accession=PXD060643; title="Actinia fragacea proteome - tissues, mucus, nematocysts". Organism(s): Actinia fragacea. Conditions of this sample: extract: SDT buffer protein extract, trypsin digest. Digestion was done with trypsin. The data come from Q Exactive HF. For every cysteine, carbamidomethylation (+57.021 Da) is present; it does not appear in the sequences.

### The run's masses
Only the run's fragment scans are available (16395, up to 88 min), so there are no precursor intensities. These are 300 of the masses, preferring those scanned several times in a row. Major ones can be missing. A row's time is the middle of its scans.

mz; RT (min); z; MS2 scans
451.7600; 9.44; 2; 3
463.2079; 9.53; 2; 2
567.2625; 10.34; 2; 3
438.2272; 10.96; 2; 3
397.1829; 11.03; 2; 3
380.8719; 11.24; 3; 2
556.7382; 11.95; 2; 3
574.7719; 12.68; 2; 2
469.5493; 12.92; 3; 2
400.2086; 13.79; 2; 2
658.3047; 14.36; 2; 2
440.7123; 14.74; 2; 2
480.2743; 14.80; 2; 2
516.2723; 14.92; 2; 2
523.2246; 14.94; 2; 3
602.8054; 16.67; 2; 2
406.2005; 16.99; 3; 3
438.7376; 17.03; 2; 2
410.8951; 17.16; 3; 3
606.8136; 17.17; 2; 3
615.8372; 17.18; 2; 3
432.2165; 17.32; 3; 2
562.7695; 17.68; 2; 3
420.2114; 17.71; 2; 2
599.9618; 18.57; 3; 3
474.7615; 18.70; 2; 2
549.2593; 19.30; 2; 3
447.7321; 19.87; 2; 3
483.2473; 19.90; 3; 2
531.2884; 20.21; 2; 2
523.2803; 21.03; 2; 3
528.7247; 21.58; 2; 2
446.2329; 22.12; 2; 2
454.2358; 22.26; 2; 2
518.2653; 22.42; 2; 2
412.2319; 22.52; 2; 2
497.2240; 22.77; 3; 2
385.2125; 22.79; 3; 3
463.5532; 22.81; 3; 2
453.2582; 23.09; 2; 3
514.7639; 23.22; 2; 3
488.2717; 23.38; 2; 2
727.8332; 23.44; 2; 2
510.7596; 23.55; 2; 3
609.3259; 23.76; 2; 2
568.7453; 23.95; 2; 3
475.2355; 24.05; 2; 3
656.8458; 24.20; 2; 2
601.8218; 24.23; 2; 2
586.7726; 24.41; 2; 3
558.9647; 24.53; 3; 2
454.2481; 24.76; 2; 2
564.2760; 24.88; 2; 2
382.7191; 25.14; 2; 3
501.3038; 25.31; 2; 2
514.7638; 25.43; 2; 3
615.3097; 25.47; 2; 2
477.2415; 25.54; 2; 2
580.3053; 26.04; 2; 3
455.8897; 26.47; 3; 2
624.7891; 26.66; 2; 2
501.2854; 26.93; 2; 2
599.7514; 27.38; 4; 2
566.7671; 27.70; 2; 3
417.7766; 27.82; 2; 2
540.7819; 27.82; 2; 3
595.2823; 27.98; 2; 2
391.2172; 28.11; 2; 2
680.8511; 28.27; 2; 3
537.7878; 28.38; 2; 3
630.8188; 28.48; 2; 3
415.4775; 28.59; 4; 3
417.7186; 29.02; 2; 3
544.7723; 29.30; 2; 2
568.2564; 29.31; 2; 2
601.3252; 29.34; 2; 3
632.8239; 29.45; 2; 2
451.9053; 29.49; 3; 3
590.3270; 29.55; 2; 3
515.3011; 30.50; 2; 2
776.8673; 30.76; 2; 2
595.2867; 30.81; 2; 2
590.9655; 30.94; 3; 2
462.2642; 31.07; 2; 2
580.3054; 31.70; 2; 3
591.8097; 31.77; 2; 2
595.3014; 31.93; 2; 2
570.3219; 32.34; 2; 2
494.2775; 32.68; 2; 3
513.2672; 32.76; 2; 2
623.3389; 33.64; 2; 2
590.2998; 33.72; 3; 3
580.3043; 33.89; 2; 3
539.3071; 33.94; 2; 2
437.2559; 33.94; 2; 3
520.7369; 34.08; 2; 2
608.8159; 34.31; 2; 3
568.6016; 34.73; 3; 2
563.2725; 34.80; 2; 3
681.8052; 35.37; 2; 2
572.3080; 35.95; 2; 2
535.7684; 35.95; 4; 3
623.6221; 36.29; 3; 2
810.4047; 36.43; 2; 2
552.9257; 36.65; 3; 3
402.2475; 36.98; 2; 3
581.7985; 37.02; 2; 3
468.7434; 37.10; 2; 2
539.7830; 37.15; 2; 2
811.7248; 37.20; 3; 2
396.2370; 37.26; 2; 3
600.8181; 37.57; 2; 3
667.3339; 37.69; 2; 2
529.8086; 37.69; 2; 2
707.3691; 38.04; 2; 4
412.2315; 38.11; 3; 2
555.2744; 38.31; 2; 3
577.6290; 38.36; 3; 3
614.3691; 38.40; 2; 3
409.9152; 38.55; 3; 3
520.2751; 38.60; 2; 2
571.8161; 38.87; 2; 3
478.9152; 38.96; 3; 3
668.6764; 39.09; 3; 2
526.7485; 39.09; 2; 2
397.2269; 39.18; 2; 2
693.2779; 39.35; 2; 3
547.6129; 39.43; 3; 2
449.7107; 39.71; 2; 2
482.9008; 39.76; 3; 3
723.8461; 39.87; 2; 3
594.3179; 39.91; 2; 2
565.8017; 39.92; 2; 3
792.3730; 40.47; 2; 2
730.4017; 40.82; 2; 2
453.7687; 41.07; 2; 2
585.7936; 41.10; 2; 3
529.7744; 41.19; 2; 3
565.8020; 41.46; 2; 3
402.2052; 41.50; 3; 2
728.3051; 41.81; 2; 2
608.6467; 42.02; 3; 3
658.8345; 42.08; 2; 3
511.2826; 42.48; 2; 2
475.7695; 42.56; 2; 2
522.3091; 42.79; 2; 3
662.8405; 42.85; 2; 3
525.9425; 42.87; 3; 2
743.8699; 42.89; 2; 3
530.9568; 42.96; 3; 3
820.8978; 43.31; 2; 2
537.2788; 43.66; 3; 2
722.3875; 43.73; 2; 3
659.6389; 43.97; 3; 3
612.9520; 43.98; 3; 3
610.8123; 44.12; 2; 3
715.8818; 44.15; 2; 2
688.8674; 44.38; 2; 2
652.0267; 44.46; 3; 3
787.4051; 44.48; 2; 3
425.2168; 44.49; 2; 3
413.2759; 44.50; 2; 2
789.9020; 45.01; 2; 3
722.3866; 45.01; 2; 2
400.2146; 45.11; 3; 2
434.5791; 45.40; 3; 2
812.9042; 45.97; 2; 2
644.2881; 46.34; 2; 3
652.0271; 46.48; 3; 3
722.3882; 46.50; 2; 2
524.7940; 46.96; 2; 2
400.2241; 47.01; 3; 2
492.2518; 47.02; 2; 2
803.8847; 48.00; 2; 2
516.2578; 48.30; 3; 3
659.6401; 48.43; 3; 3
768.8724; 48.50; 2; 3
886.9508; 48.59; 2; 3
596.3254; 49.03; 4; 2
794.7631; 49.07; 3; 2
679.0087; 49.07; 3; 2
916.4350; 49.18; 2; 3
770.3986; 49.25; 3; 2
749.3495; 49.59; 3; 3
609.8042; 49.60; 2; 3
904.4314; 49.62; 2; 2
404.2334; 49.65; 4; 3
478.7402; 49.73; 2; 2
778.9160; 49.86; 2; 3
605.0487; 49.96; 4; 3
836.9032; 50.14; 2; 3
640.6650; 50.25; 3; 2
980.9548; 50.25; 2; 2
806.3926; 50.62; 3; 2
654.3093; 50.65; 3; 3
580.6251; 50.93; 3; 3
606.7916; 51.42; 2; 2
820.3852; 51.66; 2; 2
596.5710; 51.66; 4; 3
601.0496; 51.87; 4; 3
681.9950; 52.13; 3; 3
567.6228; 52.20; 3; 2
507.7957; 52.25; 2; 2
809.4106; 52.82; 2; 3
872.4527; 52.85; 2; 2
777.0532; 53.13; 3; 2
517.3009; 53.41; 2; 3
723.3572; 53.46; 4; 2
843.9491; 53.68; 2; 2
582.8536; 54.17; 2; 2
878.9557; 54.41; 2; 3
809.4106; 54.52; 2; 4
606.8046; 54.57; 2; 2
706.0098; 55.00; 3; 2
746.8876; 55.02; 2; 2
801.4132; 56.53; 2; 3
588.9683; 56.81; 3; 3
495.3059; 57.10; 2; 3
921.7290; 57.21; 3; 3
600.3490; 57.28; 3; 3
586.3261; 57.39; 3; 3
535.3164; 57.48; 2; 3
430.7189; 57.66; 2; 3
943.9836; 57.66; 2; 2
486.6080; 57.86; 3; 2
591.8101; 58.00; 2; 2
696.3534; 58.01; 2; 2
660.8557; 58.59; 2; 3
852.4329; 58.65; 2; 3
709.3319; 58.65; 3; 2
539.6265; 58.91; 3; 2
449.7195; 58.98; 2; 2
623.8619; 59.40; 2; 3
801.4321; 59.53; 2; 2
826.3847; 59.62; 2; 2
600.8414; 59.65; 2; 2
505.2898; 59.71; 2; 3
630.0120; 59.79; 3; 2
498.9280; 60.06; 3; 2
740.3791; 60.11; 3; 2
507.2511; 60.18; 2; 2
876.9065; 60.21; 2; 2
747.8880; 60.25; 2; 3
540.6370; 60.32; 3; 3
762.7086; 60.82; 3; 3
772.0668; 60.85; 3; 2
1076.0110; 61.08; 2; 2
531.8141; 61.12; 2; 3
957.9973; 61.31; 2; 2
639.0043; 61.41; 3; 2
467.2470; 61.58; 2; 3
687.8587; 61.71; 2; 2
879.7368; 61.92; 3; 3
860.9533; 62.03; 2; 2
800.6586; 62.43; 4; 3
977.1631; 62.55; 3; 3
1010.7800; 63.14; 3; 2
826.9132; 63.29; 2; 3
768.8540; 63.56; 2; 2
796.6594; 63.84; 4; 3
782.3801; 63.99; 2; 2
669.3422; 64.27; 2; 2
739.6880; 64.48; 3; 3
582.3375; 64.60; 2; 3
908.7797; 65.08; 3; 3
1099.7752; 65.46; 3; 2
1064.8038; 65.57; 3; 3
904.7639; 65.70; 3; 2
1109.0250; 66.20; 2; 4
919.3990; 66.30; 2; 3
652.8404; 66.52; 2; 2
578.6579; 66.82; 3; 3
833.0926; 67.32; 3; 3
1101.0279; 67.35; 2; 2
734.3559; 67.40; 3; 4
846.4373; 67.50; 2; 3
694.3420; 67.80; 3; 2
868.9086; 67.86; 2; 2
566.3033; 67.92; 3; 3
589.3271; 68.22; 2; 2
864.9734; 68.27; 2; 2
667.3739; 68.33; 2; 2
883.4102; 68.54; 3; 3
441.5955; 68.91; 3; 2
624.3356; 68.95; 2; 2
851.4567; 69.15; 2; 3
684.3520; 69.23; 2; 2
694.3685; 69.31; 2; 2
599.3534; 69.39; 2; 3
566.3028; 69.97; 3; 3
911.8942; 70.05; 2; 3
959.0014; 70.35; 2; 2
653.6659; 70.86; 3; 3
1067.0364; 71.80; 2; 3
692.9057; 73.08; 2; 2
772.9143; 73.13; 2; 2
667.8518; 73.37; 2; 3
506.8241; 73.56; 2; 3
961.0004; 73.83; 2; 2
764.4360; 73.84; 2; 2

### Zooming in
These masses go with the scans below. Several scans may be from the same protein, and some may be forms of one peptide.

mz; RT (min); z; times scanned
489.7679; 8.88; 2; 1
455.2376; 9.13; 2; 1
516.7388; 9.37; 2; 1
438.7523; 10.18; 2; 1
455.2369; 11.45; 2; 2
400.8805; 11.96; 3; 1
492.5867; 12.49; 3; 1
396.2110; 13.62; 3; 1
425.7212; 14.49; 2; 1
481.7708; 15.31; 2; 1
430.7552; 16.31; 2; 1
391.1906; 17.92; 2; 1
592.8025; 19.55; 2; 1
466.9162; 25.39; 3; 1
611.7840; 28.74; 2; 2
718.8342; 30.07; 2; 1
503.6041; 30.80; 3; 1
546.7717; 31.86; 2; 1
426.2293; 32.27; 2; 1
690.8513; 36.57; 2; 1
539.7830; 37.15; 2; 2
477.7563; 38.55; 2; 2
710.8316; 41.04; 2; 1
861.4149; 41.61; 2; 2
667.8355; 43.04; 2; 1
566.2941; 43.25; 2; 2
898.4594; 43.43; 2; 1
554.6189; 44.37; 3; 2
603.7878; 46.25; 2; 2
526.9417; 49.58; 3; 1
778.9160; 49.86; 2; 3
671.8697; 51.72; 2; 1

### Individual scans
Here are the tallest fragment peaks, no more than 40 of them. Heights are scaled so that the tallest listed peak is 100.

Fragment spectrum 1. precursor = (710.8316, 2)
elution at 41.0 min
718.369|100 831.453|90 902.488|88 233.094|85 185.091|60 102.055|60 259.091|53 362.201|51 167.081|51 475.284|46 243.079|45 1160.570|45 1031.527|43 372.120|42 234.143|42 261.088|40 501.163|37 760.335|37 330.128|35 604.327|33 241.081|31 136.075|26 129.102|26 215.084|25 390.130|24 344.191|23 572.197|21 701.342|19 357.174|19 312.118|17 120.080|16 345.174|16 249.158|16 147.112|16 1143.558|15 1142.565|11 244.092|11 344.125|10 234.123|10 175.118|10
Suggested sequence: EMEEALNELQSK
How sure: 0.99
Fragment matches: 718.369 (y6), 831.453 (y7), 902.488 (y8), 233.094 (a2), 102.055 (a1), 259.091 (internal EE), 362.201 (y3), 475.284 (y4), 243.079 (b2-H2O), 1160.570 (y10), 1031.527 (y9), 372.120 (b3-H2O), 234.143 (y2), 261.088 (b2), 501.163 (b4-H2O), 330.128 (internal EEA), 604.327 (y5), 241.081 (internal EE-H2O), 129.102 (y1-H2O), 390.130 (b3), 344.191 (y3-H2O), 572.197 (b5-H2O), 701.342 (y6-NH3), 357.174 (internal LNE), 312.118 (internal EEA-H2O), 345.174 (y3-NH3), 147.112 (y1), 1143.558 (y10-H2O isotope), 1142.565 (y10-H2O), 244.092 (internal NE)

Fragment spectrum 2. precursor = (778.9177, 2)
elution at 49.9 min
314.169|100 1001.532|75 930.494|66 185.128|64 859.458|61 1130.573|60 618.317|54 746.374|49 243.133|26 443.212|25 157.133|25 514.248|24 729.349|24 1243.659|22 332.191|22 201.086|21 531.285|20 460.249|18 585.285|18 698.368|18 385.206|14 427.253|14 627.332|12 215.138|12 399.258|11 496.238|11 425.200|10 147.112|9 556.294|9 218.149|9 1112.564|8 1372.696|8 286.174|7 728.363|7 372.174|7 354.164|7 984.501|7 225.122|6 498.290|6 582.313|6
Suggested sequence: IAELEAALQSAQNAK
How sure: 0.99
Fragment matches: 314.169 (b3), 1001.532 (y10), 930.494 (y9), 185.128 (b2), 859.458 (y8), 1130.573 (y11), 618.317 (y6), 746.374 (y7), 243.133 (internal EL), 443.212 (internal AELE), 157.133 (a2), 729.349 (y7-NH3), 1243.659 (y12), 332.191 (y3), 201.086 (internal AE), 531.285 (y5), 460.249 (y4), 698.368 (b7), 385.206 (internal LEAA), 427.253 (b4), 627.332 (b6), 215.138 (internal EL-CO), 399.258 (a4), 147.112 (y1), 556.294 (b5), 218.149 (y2), 1112.564 (y11-H2O), 1372.696 (y13), 286.174 (a3), 728.363 (y7-H2O), 372.174 (internal ELE), 354.164 (internal ELE-H2O), 984.501 (y10-NH3), 225.122 (internal EL-H2O)

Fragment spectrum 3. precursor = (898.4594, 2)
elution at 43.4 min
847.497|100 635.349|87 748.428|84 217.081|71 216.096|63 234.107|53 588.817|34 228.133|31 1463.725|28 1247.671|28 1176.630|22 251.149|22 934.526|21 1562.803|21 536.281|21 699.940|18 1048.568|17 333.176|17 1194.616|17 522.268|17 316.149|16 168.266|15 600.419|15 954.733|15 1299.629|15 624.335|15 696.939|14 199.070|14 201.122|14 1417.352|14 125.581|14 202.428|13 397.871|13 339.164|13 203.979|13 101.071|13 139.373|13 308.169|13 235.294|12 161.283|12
Suggested sequence: LHGDLVIVSNQASEVQS
How sure: 0.99
Fragment matches: 847.497 (b8), 635.349 (b6), 748.428 (b7), 217.081 (y2-NH3), 216.096 (y2-H2O), 234.107 (y2), 588.817 (b11²⁺), 228.133 (internal VQ), 1463.725 (b14), 1247.671 (b12), 1176.630 (b11), 251.149 (b2), 934.526 (b9), 1562.803 (b15), 536.281 (b5), 1048.568 (b10), 333.176 (y3), 316.149 (y3-NH3), 624.335 (b12²⁺), 101.071 (imm Q), 308.169 (b3)

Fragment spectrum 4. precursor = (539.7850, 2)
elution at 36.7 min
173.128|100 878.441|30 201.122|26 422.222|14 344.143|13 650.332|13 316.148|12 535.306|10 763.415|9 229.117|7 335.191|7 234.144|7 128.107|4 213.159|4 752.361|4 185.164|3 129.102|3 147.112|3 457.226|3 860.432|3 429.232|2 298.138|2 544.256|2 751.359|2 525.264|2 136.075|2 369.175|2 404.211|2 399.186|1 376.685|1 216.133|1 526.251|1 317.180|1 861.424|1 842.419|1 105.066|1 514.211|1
Suggested sequence: SIDIDISTSK
How sure: 0.99
Fragment matches: 173.128 (a2), 878.441 (y8), 201.122 (b2), 422.222 (y4), 344.143 (internal DID), 650.332 (y6), 316.148 (b3), 535.306 (y5), 763.415 (y7), 229.117 (internal ID), 335.191 (y3), 234.144 (y2), 129.102 (y1-H2O), 147.112 (y1), 457.226 (internal IDID), 860.432 (y8-H2O), 429.232 (b4), 298.138 (b3-H2O), 544.256 (b5), 404.211 (y4-H2O), 216.133 (y2-H2O), 526.251 (b5-H2O), 317.180 (y3-H2O)

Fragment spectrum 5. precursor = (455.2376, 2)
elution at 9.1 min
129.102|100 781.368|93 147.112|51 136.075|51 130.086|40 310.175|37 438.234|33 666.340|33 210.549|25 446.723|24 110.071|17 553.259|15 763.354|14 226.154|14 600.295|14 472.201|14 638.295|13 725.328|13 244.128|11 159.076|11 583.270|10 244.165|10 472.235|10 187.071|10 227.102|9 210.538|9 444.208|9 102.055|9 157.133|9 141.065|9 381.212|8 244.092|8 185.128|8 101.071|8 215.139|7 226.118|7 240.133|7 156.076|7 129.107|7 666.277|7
Suggested sequence: KDLDGAYK
How sure: 0.99
Fragment matches: 129.102 (y1-H2O), 781.368 (y7), 147.112 (y1), 136.075 (imm Y), 130.086 (y1-NH3), 310.175 (y2), 438.234 (y4), 666.340 (y6), 446.723 (p-NH3²⁺), 553.259 (y5), 763.354 (b7), 600.295 (b6), 244.128 (b2), 583.270 (b6-NH3), 472.235 (b4), 227.102 (b2-NH3), 381.212 (y3), 244.092 (internal DGA), 226.118 (b2-H2O)

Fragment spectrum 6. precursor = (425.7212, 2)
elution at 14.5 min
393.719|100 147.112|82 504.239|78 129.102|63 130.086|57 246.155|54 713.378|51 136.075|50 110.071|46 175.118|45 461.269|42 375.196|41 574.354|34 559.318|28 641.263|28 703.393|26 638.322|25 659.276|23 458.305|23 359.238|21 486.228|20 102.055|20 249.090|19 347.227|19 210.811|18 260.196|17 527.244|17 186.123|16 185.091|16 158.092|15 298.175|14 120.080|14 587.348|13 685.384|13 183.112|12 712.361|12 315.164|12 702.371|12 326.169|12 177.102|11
Suggested sequence: M[+15.9949]EINSLK
How sure: 0.99
Fragment matches: 393.719 (p-CH4SO²⁺), 147.112 (y1), 129.102 (y1-H2O), 130.086 (y1-NH3), 461.269 (y4), 574.354 (y5), 703.393 (y6), 102.055 (imm E), 249.090 (a2), 347.227 (y3), 260.196 (y2), 527.244 (b5-CH4SO), 685.384 (y6-H2O), 315.164 (internal INS), 326.169 (b3-CH4SO)

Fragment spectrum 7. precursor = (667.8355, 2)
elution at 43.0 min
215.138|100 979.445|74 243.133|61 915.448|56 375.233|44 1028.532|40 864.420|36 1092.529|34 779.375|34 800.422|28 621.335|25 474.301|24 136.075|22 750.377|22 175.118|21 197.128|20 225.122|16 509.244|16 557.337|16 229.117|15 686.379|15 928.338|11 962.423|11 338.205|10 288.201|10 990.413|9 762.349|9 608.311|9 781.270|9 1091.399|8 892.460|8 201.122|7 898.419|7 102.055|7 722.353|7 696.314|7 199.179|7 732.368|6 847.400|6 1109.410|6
Suggested sequence: ELLDNEM[+15.9949]VSLR
How sure: 0.99
Fragment matches: 215.138 (a2), 979.445 (y8), 243.133 (b2), 915.448 (y8-CH4SO), 375.233 (y3), 1028.532 (y9-CH4SO), 864.420 (y7), 1092.529 (y9), 800.422 (y7-CH4SO), 621.335 (y5), 474.301 (y4), 750.377 (y6), 175.118 (y1), 225.122 (b2-H2O), 557.337 (y5-CH4SO), 229.117 (internal LD), 686.379 (y6-CH4SO), 962.423 (y8-NH3), 338.205 (b3-H2O), 288.201 (y2), 201.122 (internal SL), 102.055 (a1), 696.314 (b6-H2O), 732.368 (y6-H2O), 847.400 (y7-NH3)
Likely also present: EDGSGTHDFYIGNVNYGR/3 at m/z 667.63, with 509.244 (y4), 608.311 (y5), 722.353 (y6), 779.375 (y7), 892.460 (y8), 1109.410 (b10)

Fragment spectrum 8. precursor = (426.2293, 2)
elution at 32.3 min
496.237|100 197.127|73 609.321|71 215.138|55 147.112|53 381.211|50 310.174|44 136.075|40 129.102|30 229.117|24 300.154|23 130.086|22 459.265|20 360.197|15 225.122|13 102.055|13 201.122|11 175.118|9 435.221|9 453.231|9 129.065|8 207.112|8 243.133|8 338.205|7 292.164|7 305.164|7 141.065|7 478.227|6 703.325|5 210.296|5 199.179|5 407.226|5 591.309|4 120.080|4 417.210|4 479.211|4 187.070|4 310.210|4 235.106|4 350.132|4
Suggested sequence: ELLDAYK
How sure: 0.99
Fragment matches: 496.237 (y4), 609.321 (y5), 215.138 (a2), 147.112 (y1), 381.211 (y3), 310.174 (y2), 136.075 (imm Y), 129.102 (y1-H2O), 229.117 (internal LD), 300.154 (internal LDA), 130.086 (y1-NH3), 225.122 (b2-H2O), 102.055 (a1), 201.122 (internal LD-CO), 453.231 (b4-H2O), 207.112 (internal AY-CO), 243.133 (b2), 338.205 (b3-H2O), 292.164 (y2-H2O), 305.164 (y5²⁺), 478.227 (y4-H2O), 591.309 (y5-H2O), 479.211 (y4-NH3), 187.070 (internal DA), 235.106 (internal AY), 350.132 (internal DAY)

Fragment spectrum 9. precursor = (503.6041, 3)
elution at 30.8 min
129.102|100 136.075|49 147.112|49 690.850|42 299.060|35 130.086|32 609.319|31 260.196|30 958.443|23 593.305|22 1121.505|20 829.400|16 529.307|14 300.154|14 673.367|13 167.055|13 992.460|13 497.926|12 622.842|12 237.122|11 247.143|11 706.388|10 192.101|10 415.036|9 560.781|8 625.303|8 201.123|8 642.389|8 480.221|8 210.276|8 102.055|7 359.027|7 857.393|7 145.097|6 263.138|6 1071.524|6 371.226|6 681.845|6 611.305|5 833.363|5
Suggested sequence: KYTVDRLEDEIK
How sure: 0.90
Fragment matches: 129.102 (y1-H2O), 136.075 (imm Y), 147.112 (y1), 690.850 (y11²⁺), 130.086 (y1-NH3), 609.319 (y10²⁺), 260.196 (y2), 497.926 (p-NH3³⁺), 560.781 (b9²⁺), 625.303 (b10²⁺), 102.055 (imm E), 371.226 (y3-H2O), 681.845 (b11²⁺)

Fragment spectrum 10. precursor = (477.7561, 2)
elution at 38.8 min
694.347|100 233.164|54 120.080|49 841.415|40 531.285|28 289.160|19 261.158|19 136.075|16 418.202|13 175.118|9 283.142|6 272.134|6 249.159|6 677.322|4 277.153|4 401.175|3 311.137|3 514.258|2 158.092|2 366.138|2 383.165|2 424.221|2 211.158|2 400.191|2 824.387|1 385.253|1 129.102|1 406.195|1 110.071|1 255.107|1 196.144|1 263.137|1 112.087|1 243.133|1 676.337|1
Suggested sequence: IFYLENR
How sure: 0.99
Fragment matches: 694.347 (y5), 233.164 (a2), 120.080 (imm F), 841.415 (y6), 531.285 (y4), 289.160 (y2), 261.158 (b2), 136.075 (imm Y), 418.202 (y3), 175.118 (y1), 283.142 (internal FY-CO), 272.134 (y2-NH3), 249.159 (internal YL-CO), 677.322 (y5-NH3), 277.153 (internal YL), 401.175 (y3-NH3), 311.137 (internal FY), 514.258 (y4-NH3), 158.092 (y1-NH3), 424.221 (b3), 400.191 (y3-H2O), 824.387 (y6-NH3), 406.195 (internal YLE), 112.087 (imm R-NH3), 243.133 (internal LE), 676.337 (y5-H2O)

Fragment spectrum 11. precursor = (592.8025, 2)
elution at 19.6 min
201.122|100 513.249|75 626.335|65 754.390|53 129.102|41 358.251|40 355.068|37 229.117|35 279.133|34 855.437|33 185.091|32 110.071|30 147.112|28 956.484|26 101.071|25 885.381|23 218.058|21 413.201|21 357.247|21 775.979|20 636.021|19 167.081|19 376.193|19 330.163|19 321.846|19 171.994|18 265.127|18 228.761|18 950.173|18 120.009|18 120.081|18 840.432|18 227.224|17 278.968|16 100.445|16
Suggested sequence: DLTTQLHNSR
How sure: 0.99
Fragment matches: 201.122 (a2), 513.249 (y4), 626.335 (y5), 754.390 (y6), 229.117 (b2), 855.437 (y7), 110.071 (imm H), 956.484 (y8), 101.071 (imm Q), 413.201 (b4-H2O), 376.193 (y3), 330.163 (b3)

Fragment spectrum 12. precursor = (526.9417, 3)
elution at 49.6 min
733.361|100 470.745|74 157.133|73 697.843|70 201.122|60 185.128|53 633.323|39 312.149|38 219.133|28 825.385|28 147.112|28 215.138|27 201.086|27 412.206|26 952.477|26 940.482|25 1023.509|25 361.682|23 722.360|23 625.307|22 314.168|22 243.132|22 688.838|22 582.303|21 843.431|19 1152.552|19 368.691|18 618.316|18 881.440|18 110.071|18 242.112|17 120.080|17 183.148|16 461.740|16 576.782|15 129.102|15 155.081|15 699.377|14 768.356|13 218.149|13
Suggested sequence: no peptide assigned

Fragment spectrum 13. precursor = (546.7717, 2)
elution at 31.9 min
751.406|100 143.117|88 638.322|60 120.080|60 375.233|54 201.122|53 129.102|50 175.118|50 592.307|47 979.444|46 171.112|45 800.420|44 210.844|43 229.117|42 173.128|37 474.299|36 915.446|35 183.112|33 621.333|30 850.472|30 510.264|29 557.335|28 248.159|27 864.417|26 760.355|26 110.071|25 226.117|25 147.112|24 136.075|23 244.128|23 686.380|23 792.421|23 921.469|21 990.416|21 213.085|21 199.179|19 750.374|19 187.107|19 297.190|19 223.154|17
Compared with scan 7, the neutral mass is about 242.13 Da lighter. The peaks in common include that scan's y1, y3, y4, y5, y6, y7 and y8.
Suggested sequence: LDNEM[+15.9949]VSLR
How sure: 0.99
Fragment matches: 375.233 (y3), 201.122 (a2), 175.118 (y1), 979.444 (y8), 800.420 (y7-CH4SO), 229.117 (b2), 474.299 (y4), 915.446 (y8-CH4SO), 621.333 (y5), 557.335 (y5-CH4SO), 864.417 (y7), 686.380 (y6-CH4SO), 750.374 (y6)

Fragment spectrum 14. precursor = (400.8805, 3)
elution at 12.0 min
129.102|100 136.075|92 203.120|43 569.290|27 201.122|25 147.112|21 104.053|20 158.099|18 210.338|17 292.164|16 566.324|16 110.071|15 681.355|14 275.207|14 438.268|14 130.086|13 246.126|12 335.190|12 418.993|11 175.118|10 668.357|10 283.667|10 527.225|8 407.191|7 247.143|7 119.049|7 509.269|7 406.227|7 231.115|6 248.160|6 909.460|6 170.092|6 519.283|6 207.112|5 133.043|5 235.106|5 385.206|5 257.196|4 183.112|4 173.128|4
Suggested sequence: YKDLDGAYKK
How sure: 0.99
Fragment matches: 129.102 (y1-H2O), 136.075 (imm Y), 147.112 (y1), 292.164 (b2), 566.324 (y5), 681.355 (y6), 275.207 (y2), 438.268 (y3), 130.086 (y1-NH3), 283.667 (y5²⁺), 407.191 (b3), 909.460 (y8), 519.283 (y9²⁺), 257.196 (y2-H2O)

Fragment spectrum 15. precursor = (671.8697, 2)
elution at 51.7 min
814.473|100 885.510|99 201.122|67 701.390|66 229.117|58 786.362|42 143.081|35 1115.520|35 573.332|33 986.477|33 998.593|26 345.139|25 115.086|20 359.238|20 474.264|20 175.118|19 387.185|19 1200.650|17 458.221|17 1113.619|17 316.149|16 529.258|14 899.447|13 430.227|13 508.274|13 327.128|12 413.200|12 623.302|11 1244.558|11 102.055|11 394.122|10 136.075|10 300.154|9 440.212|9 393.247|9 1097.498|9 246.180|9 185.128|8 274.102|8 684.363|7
Suggested sequence: AASDLALQVDALR
How sure: 0.99
Fragment matches: 814.473 (y7), 885.510 (y8), 201.122 (internal DL-CO), 701.390 (y6), 229.117 (internal DL), 143.081 (b2), 573.332 (y5), 998.593 (y9), 345.139 (b4), 115.086 (a2), 359.238 (y3), 474.264 (y4), 175.118 (y1), 387.185 (internal ASDL), 1200.650 (y11), 458.221 (b5), 1113.619 (y10), 316.149 (internal SDL), 529.258 (b6), 430.227 (a5), 327.128 (b4-H2O), 300.154 (internal DLA), 440.212 (b5-H2O), 185.128 (internal LA), 274.102 (internal ASD), 684.363 (y6-NH3)

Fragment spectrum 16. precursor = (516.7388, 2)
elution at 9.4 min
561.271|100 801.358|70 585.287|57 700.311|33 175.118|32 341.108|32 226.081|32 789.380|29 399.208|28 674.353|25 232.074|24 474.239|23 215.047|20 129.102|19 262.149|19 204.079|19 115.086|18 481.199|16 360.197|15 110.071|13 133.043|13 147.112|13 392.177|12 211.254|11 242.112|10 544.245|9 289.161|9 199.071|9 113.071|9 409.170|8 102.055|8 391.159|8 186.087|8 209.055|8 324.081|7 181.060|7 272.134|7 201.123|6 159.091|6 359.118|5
Suggested sequence: ENDLSNANR
How sure: 0.99
Fragment matches: 561.271 (y5), 175.118 (y1), 341.108 (b3-H2O), 226.081 (b2-H2O), 789.380 (y7), 674.353 (y6), 474.239 (y4), 360.197 (y3), 544.245 (y5-NH3), 289.161 (y2), 102.055 (a1), 186.087 (internal NA), 272.134 (y2-NH3), 201.123 (internal LS), 359.118 (b3)

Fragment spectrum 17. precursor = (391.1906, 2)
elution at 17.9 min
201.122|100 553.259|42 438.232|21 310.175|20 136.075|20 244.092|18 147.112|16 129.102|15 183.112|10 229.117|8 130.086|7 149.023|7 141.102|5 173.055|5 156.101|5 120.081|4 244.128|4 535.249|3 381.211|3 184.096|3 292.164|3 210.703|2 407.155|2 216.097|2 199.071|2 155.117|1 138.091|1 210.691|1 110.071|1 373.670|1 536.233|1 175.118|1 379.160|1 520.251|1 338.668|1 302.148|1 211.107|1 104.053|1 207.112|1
Relative to scan 5, the neutral mass is about 128.09 Da lighter. Shared peaks include scan 5's y1, y2, y3, y4 and y5.
Suggested sequence: DLDGAYK
How sure: 0.99
Fragment matches: 201.122 (a2), 553.259 (y5), 438.232 (y4), 310.175 (y2), 136.075 (imm Y), 244.092 (internal DGA), 147.112 (y1), 129.102 (y1-H2O), 229.117 (b2), 130.086 (y1-NH3), 173.055 (internal DG), 535.249 (y5-H2O), 381.211 (y3), 292.164 (y2-H2O), 407.155 (internal DGAY), 536.233 (y5-NH3), 211.107 (b2-H2O)

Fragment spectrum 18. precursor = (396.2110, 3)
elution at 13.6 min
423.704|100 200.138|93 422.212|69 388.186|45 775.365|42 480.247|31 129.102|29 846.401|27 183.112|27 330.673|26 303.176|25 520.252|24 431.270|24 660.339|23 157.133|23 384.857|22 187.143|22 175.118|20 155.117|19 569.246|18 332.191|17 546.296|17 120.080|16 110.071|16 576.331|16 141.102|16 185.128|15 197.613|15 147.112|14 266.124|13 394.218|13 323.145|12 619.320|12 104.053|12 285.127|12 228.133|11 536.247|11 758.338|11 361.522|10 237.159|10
Suggested sequence: NLLADNDKQR
How sure: 0.99
Fragment matches: 423.704 (y7²⁺), 200.138 (a2), 388.186 (y6²⁺), 775.365 (y6), 480.247 (y8²⁺), 846.401 (y7), 330.673 (y5²⁺), 303.176 (y2), 431.270 (y3), 660.339 (y5), 157.133 (internal LA-CO), 175.118 (y1), 546.296 (y4), 185.128 (internal LA), 228.133 (b2), 758.338 (y6-NH3)

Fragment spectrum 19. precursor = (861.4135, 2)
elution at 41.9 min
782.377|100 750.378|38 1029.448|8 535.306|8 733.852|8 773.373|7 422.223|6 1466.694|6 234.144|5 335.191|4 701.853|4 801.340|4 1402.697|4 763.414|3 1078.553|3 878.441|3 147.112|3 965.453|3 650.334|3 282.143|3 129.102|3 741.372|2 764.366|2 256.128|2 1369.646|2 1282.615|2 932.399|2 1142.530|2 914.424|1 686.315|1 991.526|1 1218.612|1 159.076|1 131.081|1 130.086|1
Compared with scan 4, this peptide measures about 643.26 Da heavier. The peaks in common include scan 4's y1, y2, y3, y4, y5, y6, y7 and y8.
Suggested sequence: SAPPSGM[+15.9949]SIDIDISTSK
How sure: 0.99
Fragment matches: 782.377 (y15²⁺), 750.378 (y15-CH4SO²⁺), 535.306 (y5), 733.852 (y14²⁺), 773.373 (y15-H2O²⁺), 422.223 (y4), 1466.694 (y14), 234.144 (y2), 335.191 (y3), 701.853 (y14-CH4SO²⁺), 1402.697 (y14-CH4SO), 763.414 (y7), 1078.553 (y10), 878.441 (y8), 147.112 (y1), 650.334 (y6), 282.143 (internal PPS), 129.102 (y1-H2O), 256.128 (b3), 1369.646 (y13), 1282.615 (y12), 991.526 (y9), 1218.612 (y12-CH4SO), 159.076 (b2), 131.081 (a2), 130.086 (y1-NH3)

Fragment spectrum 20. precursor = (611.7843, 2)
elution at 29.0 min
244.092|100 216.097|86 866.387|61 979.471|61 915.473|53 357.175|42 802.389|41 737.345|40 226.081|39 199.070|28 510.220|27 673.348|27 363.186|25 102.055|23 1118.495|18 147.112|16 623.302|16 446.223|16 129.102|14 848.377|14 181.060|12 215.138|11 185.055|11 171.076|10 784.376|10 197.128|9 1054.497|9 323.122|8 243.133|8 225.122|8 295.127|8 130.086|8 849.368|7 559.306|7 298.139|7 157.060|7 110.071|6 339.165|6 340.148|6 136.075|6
Suggested sequence: NELENLM[+15.9949]SEK
How sure: 0.99
Fragment matches: 244.092 (b2), 216.097 (a2), 866.387 (y7), 979.471 (y8), 915.473 (y8-CH4SO), 357.175 (b3), 802.389 (y7-CH4SO), 737.345 (y6), 226.081 (b2-H2O), 510.220 (y4), 673.348 (y6-CH4SO), 363.186 (y3), 102.055 (imm E), 147.112 (y1), 623.302 (y5), 446.223 (y4-CH4SO), 129.102 (y1-H2O), 848.377 (y7-H2O), 215.138 (internal EL-CO), 243.133 (internal EL), 225.122 (internal EL-H2O), 130.086 (y1-NH3), 849.368 (y7-NH3), 559.306 (y5-CH4SO), 339.165 (b3-H2O), 340.148 (b3-NH3)

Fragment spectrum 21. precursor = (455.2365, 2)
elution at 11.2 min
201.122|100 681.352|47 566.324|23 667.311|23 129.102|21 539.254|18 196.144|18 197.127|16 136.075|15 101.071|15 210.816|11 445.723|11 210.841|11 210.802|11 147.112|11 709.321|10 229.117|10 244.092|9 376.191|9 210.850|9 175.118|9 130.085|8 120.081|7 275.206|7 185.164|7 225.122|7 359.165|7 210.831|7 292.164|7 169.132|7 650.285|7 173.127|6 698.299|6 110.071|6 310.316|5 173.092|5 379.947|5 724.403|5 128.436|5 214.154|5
Compared with scan 17, the neutral mass is about 128.09 Da heavier. The peaks in common include scan 17's b2 and y1. Shifted by that mass: scan 17's y4 to 566.324 (y5 here), y5 to 681.352 (y6 here).
Suggested sequence: DLDGAYKK
How sure: 0.95
Fragment matches: 201.122 (a2), 681.352 (y6), 566.324 (y5), 129.102 (y1-H2O), 136.075 (imm Y), 147.112 (y1), 229.117 (b2), 244.092 (internal DGA), 130.085 (y1-NH3), 275.206 (y2), 292.164 (internal YK)

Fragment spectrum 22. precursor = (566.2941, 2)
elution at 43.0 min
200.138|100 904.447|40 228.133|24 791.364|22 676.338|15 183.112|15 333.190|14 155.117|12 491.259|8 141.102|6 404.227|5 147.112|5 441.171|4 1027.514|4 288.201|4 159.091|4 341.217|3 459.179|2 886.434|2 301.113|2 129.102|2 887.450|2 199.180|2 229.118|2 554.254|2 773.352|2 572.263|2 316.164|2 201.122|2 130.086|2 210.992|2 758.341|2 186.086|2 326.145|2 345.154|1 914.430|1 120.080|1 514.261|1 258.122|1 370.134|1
Suggested sequence: NILDGQSAWK
How sure: 0.99
Fragment matches: 200.138 (a2), 904.447 (y8), 228.133 (b2), 791.364 (y7), 676.338 (y6), 333.190 (y2), 491.259 (y4), 404.227 (y3), 147.112 (y1), 159.091 (imm W), 341.217 (b3), 886.434 (y8-H2O), 301.113 (internal DGQ), 129.102 (y1-H2O), 229.118 (internal LD), 773.352 (y7-H2O), 316.164 (y2-NH3), 201.122 (internal LD-CO), 130.086 (y1-NH3), 186.086 (internal GQ), 345.154 (internal SAW), 258.122 (internal AW)

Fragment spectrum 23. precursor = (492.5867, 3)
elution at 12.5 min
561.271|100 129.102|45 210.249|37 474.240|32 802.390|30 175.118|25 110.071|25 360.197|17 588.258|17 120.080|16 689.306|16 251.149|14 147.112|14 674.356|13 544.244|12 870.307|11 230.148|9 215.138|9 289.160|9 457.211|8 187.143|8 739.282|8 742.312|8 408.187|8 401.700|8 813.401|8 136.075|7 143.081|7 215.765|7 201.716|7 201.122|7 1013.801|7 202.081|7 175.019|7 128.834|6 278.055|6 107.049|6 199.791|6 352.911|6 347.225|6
Compared with scan 16, this peptide measures about 443.28 Da heavier. Shared peaks include that scan's y1, y2, y3, y4, y5 and y6. Moved by the same mass: scan 16's b3 to 802.390 (b7 here).
Suggested sequence: LTKTENDLSNANR
How sure: 0.99
Fragment matches: 561.271 (y5), 474.240 (y4), 802.390 (b7), 175.118 (y1), 360.197 (y3), 674.356 (y6), 544.244 (y5-NH3), 230.148 (internal TK), 215.138 (b2), 289.160 (y2), 457.211 (y4-NH3), 187.143 (a2), 401.700 (b7²⁺), 201.122 (internal LS), 202.081 (internal SN)

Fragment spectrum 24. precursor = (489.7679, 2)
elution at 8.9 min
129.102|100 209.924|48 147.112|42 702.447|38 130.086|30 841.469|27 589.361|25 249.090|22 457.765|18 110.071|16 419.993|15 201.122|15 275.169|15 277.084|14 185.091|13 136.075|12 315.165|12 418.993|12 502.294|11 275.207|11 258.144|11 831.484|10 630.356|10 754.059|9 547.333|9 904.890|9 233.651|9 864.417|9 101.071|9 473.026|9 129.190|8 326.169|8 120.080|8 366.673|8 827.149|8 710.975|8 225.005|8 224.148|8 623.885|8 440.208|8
Against scan 6, the neutral mass is about 128.09 Da heavier. Shared peaks include scan 6's y1. Shifted by that mass: scan 6's y4 to 589.361 (y5 here), y5 to 702.447 (y6 here), y6 to 831.484 (y7 here).
Suggested sequence: M[+15.9949]EINSLKK
How sure: 0.99
Fragment matches: 129.102 (y1-H2O), 147.112 (y1), 702.447 (y6), 130.086 (y1-NH3), 589.361 (y5), 249.090 (a2), 457.765 (p-CH4SO²⁺), 277.084 (b2), 315.165 (internal INS), 275.207 (y2), 831.484 (y7), 326.169 (b3-CH4SO)

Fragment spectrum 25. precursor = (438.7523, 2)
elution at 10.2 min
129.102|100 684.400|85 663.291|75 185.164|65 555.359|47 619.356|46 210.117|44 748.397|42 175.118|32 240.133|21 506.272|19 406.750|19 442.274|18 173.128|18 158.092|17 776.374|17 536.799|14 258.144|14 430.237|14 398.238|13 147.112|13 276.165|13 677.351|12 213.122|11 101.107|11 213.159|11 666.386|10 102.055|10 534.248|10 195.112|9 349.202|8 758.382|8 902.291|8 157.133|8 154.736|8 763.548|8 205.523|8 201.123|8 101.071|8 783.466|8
Suggested sequence: KEIAM[+15.9949]LR
How sure: 0.99
Fragment matches: 684.400 (y6-CH4SO), 555.359 (y5-CH4SO), 619.356 (y5), 748.397 (y6), 175.118 (y1), 240.133 (b2-H2O), 506.272 (y4), 406.750 (p-CH4SO²⁺), 442.274 (y4-CH4SO), 158.092 (y1-NH3), 258.144 (b2), 430.237 (p-NH3²⁺), 213.122 (b4-NH3²⁺), 101.107 (a1), 102.055 (imm E)

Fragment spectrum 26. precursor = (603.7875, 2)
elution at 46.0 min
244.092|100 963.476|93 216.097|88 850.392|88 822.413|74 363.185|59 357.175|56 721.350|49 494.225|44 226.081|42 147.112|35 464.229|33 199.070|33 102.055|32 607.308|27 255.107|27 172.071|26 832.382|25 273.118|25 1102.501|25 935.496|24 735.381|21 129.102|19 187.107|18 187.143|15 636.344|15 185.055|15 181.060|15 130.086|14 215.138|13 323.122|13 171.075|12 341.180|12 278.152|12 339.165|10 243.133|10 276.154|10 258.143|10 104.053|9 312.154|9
Compared with scan 20, the neutral mass is about 15.99 Da lighter. Recurring here: scan 20's b2, b3, y1 and y3. Moved by the same mass: that scan's y4 to 494.225, y5 to 607.308, y6 to 721.350, y7 to 850.392, y8 to 963.476.
Suggested sequence: NELENLMSEK
How sure: 0.99
Fragment matches: 244.092 (b2), 963.476 (y8), 216.097 (a2), 850.392 (y7), 363.185 (y3), 357.175 (b3), 721.350 (y6), 494.225 (y4), 226.081 (b2-H2O), 147.112 (y1), 102.055 (imm E), 607.308 (y5), 832.382 (y7-H2O), 129.102 (y1-H2O), 130.086 (y1-NH3), 215.138 (internal EL-CO), 339.165 (b3-H2O), 243.133 (internal EL), 276.154 (y2), 258.143 (y2-H2O), 104.053 (imm M)

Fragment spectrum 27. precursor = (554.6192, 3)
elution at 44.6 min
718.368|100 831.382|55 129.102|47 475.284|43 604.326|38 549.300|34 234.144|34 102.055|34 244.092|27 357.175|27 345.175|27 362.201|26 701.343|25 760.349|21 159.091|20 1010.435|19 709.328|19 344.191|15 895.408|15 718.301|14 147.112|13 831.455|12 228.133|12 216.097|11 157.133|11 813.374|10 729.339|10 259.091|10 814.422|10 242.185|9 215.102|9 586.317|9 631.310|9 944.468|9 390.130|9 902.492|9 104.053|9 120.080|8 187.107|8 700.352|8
Compared with scan 1, the neutral mass is about 241.19 Da heavier. The peaks in common include that scan's y1, y2, y3, y4, y5, y6, y7 and y8. Shifted by that mass: scan 1's b3 to 631.310 (b5 here).
Suggested sequence: IKEMEEALNELQSK
How sure: 0.99
Fragment matches: 718.368 (y6), 831.382 (b7), 129.102 (y1-H2O), 475.284 (y4), 604.326 (y5), 234.144 (y2), 102.055 (imm E), 244.092 (internal NE), 357.175 (internal LNE), 345.175 (y3-NH3), 362.201 (y3), 701.343 (y6-NH3), 760.349 (b6), 344.191 (y3-H2O), 147.112 (y1), 831.455 (y7), 228.133 (internal LN), 216.097 (internal QS), 813.374 (b7-H2O), 259.091 (internal EE), 814.422 (y7-NH3), 242.185 (b2), 586.317 (y5-H2O), 631.310 (b5), 944.468 (b8), 390.130 (internal EME), 902.492 (y8), 104.053 (imm M), 700.352 (y6-H2O)

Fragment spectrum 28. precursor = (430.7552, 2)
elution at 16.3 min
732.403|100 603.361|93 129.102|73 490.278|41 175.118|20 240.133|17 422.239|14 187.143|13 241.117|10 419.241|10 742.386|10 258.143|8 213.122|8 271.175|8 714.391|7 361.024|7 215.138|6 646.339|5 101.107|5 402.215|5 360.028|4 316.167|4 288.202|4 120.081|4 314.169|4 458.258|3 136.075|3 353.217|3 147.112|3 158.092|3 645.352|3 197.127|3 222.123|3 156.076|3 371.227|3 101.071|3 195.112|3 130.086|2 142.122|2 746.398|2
Relative to scan 25, this peptide measures about 15.99 Da lighter. The peaks in common include scan 25's b2 and y1. Shifted by that mass: that scan's y4 to 490.278, y5 to 603.361, y6 to 732.403.
Suggested sequence: KEIAMLR
How sure: 0.99
Fragment matches: 732.403 (y6), 603.361 (y5), 490.278 (y4), 175.118 (y1), 240.133 (b2-H2O), 422.239 (p-NH3²⁺), 241.117 (b2-NH3), 419.241 (y3), 258.143 (b2), 213.122 (b4-NH3²⁺), 271.175 (y2-NH3), 714.391 (y6-H2O), 101.107 (a1), 402.215 (y3-NH3), 316.167 (internal IAM), 288.202 (y2), 314.169 (internal EIA), 353.217 (b3-H2O), 158.092 (y1-NH3), 371.227 (b3)

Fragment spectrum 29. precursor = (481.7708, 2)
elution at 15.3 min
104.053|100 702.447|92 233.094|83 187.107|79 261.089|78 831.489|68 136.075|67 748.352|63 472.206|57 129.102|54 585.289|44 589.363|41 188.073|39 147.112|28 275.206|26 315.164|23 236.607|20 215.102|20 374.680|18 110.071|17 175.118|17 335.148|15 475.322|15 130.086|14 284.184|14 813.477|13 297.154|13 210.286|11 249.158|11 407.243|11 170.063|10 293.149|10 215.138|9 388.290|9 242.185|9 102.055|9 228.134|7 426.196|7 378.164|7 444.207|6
Relative to scan 24, this peptide measures about 15.99 Da lighter. Shared peaks include scan 24's y1, y2, y5, y6 and y7. Moved by the same mass: scan 24's b2 to 261.089.
Suggested sequence: MEINSLKK
How sure: 0.99
Fragment matches: 104.053 (imm M), 702.447 (y6), 233.094 (a2), 261.089 (b2), 831.489 (y7), 129.102 (y1-H2O), 589.363 (y5), 147.112 (y1), 275.206 (y2), 315.164 (internal INS), 475.322 (y4), 130.086 (y1-NH3), 813.477 (y7-H2O), 297.154 (internal INS-H2O), 407.243 (y7-H2O²⁺), 388.290 (y3), 242.185 (internal LK), 102.055 (imm E), 228.134 (internal IN), 444.207 (internal EINS)

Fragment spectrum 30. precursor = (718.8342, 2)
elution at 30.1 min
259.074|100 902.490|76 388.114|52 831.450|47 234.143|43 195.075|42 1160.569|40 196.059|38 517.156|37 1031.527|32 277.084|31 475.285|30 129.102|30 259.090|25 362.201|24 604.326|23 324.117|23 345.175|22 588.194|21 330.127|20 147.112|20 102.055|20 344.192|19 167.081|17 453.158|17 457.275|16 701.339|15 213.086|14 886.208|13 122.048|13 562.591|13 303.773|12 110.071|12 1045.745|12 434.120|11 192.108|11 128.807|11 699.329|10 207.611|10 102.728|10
Against scan 1, this peptide measures about 16.01 Da heavier. Shared peaks include that scan's y2, y3, y4, y5, y7, y8, y9 and y10.
Suggested sequence: EM[+15.9949]EEALNELQSK
How sure: 0.99
Fragment matches: 259.074 (b2-H2O), 902.490 (y8), 388.114 (b3-H2O), 831.450 (y7), 234.143 (y2), 1160.569 (y10), 517.156 (b4-H2O), 1031.527 (y9), 277.084 (b2), 475.285 (y4), 129.102 (y1-H2O), 259.090 (internal EE), 362.201 (y3), 604.326 (y5), 345.175 (y3-NH3), 588.194 (b5-H2O), 330.127 (internal EEA), 147.112 (y1), 102.055 (a1), 344.192 (y3-H2O), 457.275 (y4-H2O), 701.339 (y6-NH3), 213.086 (b2-CH4SO)

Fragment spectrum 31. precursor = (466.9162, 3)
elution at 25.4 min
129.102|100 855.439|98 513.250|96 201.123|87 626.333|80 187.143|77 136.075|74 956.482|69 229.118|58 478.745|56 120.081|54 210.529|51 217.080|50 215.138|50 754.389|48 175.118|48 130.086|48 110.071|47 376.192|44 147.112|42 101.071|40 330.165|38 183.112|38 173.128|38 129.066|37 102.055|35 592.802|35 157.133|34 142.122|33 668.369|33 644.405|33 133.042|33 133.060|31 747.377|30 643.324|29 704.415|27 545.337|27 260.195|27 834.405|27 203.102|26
Relative to scan 11, this peptide measures about 214.14 Da heavier. Recurring here: that scan's y3, y4, y5, y6, y7 and y8.
Suggested sequence: ITDLTTQLHNSR
How sure: 0.99
Fragment matches: 855.439 (y7), 513.250 (y4), 201.123 (internal DL-CO), 626.333 (y5), 187.143 (a2), 956.482 (y8), 229.118 (internal DL), 478.745 (y8²⁺), 217.080 (internal TD), 215.138 (b2), 754.389 (y6), 175.118 (y1), 110.071 (imm H), 376.192 (y3), 101.071 (imm Q), 330.165 (b3), 592.802 (y10²⁺), 643.324 (y11²⁺), 203.102 (internal TT)

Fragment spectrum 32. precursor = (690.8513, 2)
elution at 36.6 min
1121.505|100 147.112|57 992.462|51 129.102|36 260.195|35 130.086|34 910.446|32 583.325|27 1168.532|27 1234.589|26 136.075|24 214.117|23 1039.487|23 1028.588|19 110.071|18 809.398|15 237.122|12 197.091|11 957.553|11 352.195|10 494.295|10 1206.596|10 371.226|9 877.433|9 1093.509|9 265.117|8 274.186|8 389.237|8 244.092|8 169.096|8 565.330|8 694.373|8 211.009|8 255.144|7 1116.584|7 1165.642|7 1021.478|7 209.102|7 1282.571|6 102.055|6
Suggested sequence: YTVDRLEDEIK
How sure: 0.99
Fragment matches: 1121.505 (b9), 147.112 (y1), 992.462 (b8), 129.102 (y1-H2O), 260.195 (y2), 130.086 (y1-NH3), 1234.589 (b10), 136.075 (imm Y), 237.122 (a2), 1206.596 (a10), 371.226 (y3-H2O), 877.433 (b7), 1093.509 (a9), 265.117 (b2), 389.237 (y3), 1116.584 (y9), 102.055 (imm E)

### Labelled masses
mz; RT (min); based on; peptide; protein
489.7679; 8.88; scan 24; M[+15.9949]EINSLKK; Major antigen-like (A0A6P8ILG1)
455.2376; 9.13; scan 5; KDLDGAYK; Major antigen-like (A0A6P8ILG1)
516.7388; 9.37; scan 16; ENDLSNANR; Major antigen-like (A0A6P8ILG1)
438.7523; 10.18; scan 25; KEIAM[+15.9949]LR; Major antigen-like (A0A6P8ILG1)
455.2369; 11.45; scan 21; DLDGAYKK; Major antigen-like (A0A6P8ILG1)
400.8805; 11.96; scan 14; YKDLDGAYKK; Major antigen-like (A0A6P8ILG1)
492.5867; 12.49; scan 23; LTKTENDLSNANR; Major antigen-like (A0A6P8ILG1)
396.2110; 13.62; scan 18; NLLADNDKQR; Major antigen-like (A0A6P8ILG1)
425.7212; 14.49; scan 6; M[+15.9949]EINSLK; Major antigen-like (A0A6P8ILG1)
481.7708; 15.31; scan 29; MEINSLKK; Major antigen-like (A0A6P8ILG1)
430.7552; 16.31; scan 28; KEIAMLR; Major antigen-like (A0A6P8ILG1)
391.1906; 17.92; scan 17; DLDGAYK; Major antigen-like (A0A6P8ILG1)
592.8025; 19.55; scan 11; DLTTQLHNSR; Major antigen-like (A0A6P8ILG1)
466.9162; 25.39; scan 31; ITDLTTQLHNSR; Major antigen-like (A0A6P8ILG1)
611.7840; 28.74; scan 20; NELENLM[+15.9949]SEK; Major antigen-like (A0A6P8ILG1)
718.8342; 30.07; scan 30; EM[+15.9949]EEALNELQSK; Major antigen-like (A0A6P8ILG1)
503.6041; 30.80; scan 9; KYTVDRLEDEIK; Major antigen-like (A0A6P8ILG1)
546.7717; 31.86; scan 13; LDNEM[+15.9949]VSLR; Major antigen-like (A0A6P8ILG1)
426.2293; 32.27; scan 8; ELLDAYK; Major antigen-like (A0A6P8ILG1)
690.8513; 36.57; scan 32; YTVDRLEDEIK; Major antigen-like (A0A6P8ILG1)
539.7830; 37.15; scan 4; SIDIDISTSK; Major antigen-like (A0A6P8ILG1)
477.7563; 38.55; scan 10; IFYLENR; Major antigen-like (A0A6P8ILG1)
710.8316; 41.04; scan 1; EMEEALNELQSK; Major antigen-like (A0A6P8ILG1)
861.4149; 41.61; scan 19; SAPPSGM[+15.9949]SIDIDISTSK; Major antigen-like (A0A6P8ILG1)
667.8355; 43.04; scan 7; ELLDNEM[+15.9949]VSLR; Major antigen-like (A0A6P8ILG1)
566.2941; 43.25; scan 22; NILDGQSAWK; Major antigen-like (A0A6P8ILG1)
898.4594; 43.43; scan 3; LHGDLVIVSNQASEVQS; Major antigen-like (A0A6P8ILG1)
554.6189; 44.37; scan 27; IKEMEEALNELQSK; Major antigen-like (A0A6P8ILG1)
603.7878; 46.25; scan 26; NELENLMSEK; Major antigen-like (A0A6P8ILG1)
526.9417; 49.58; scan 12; unknown; -
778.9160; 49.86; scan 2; IAELEAALQSAQNAK; Major antigen-like (A0A6P8ILG1)
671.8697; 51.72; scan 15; AASDLALQVDALR; Major antigen-like (A0A6P8ILG1)

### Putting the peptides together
- Scans 1, 2, 3, 4, 5, 6, 7, 8, 9, 10, 11, 13, 14, 15, 16, 17, 18, 19, 20, 21, 22, 23, 24, 25, 26, 27, 28, 29, 30, 31 and 32: 27 peptides of Major antigen-like (LOC116302485, A0A6P8ILG1, Actinia tenebrosa). These scans cover residues 1846-1858, 1973-1979, 1992-1999, 2018-2050, 2052-2061, 2067-2077, 2080-2092, 2095-2104, 2108-2121, 2198-2204, 2206-2220, 2294-2332 and 2346-2357 of its 2835 residues.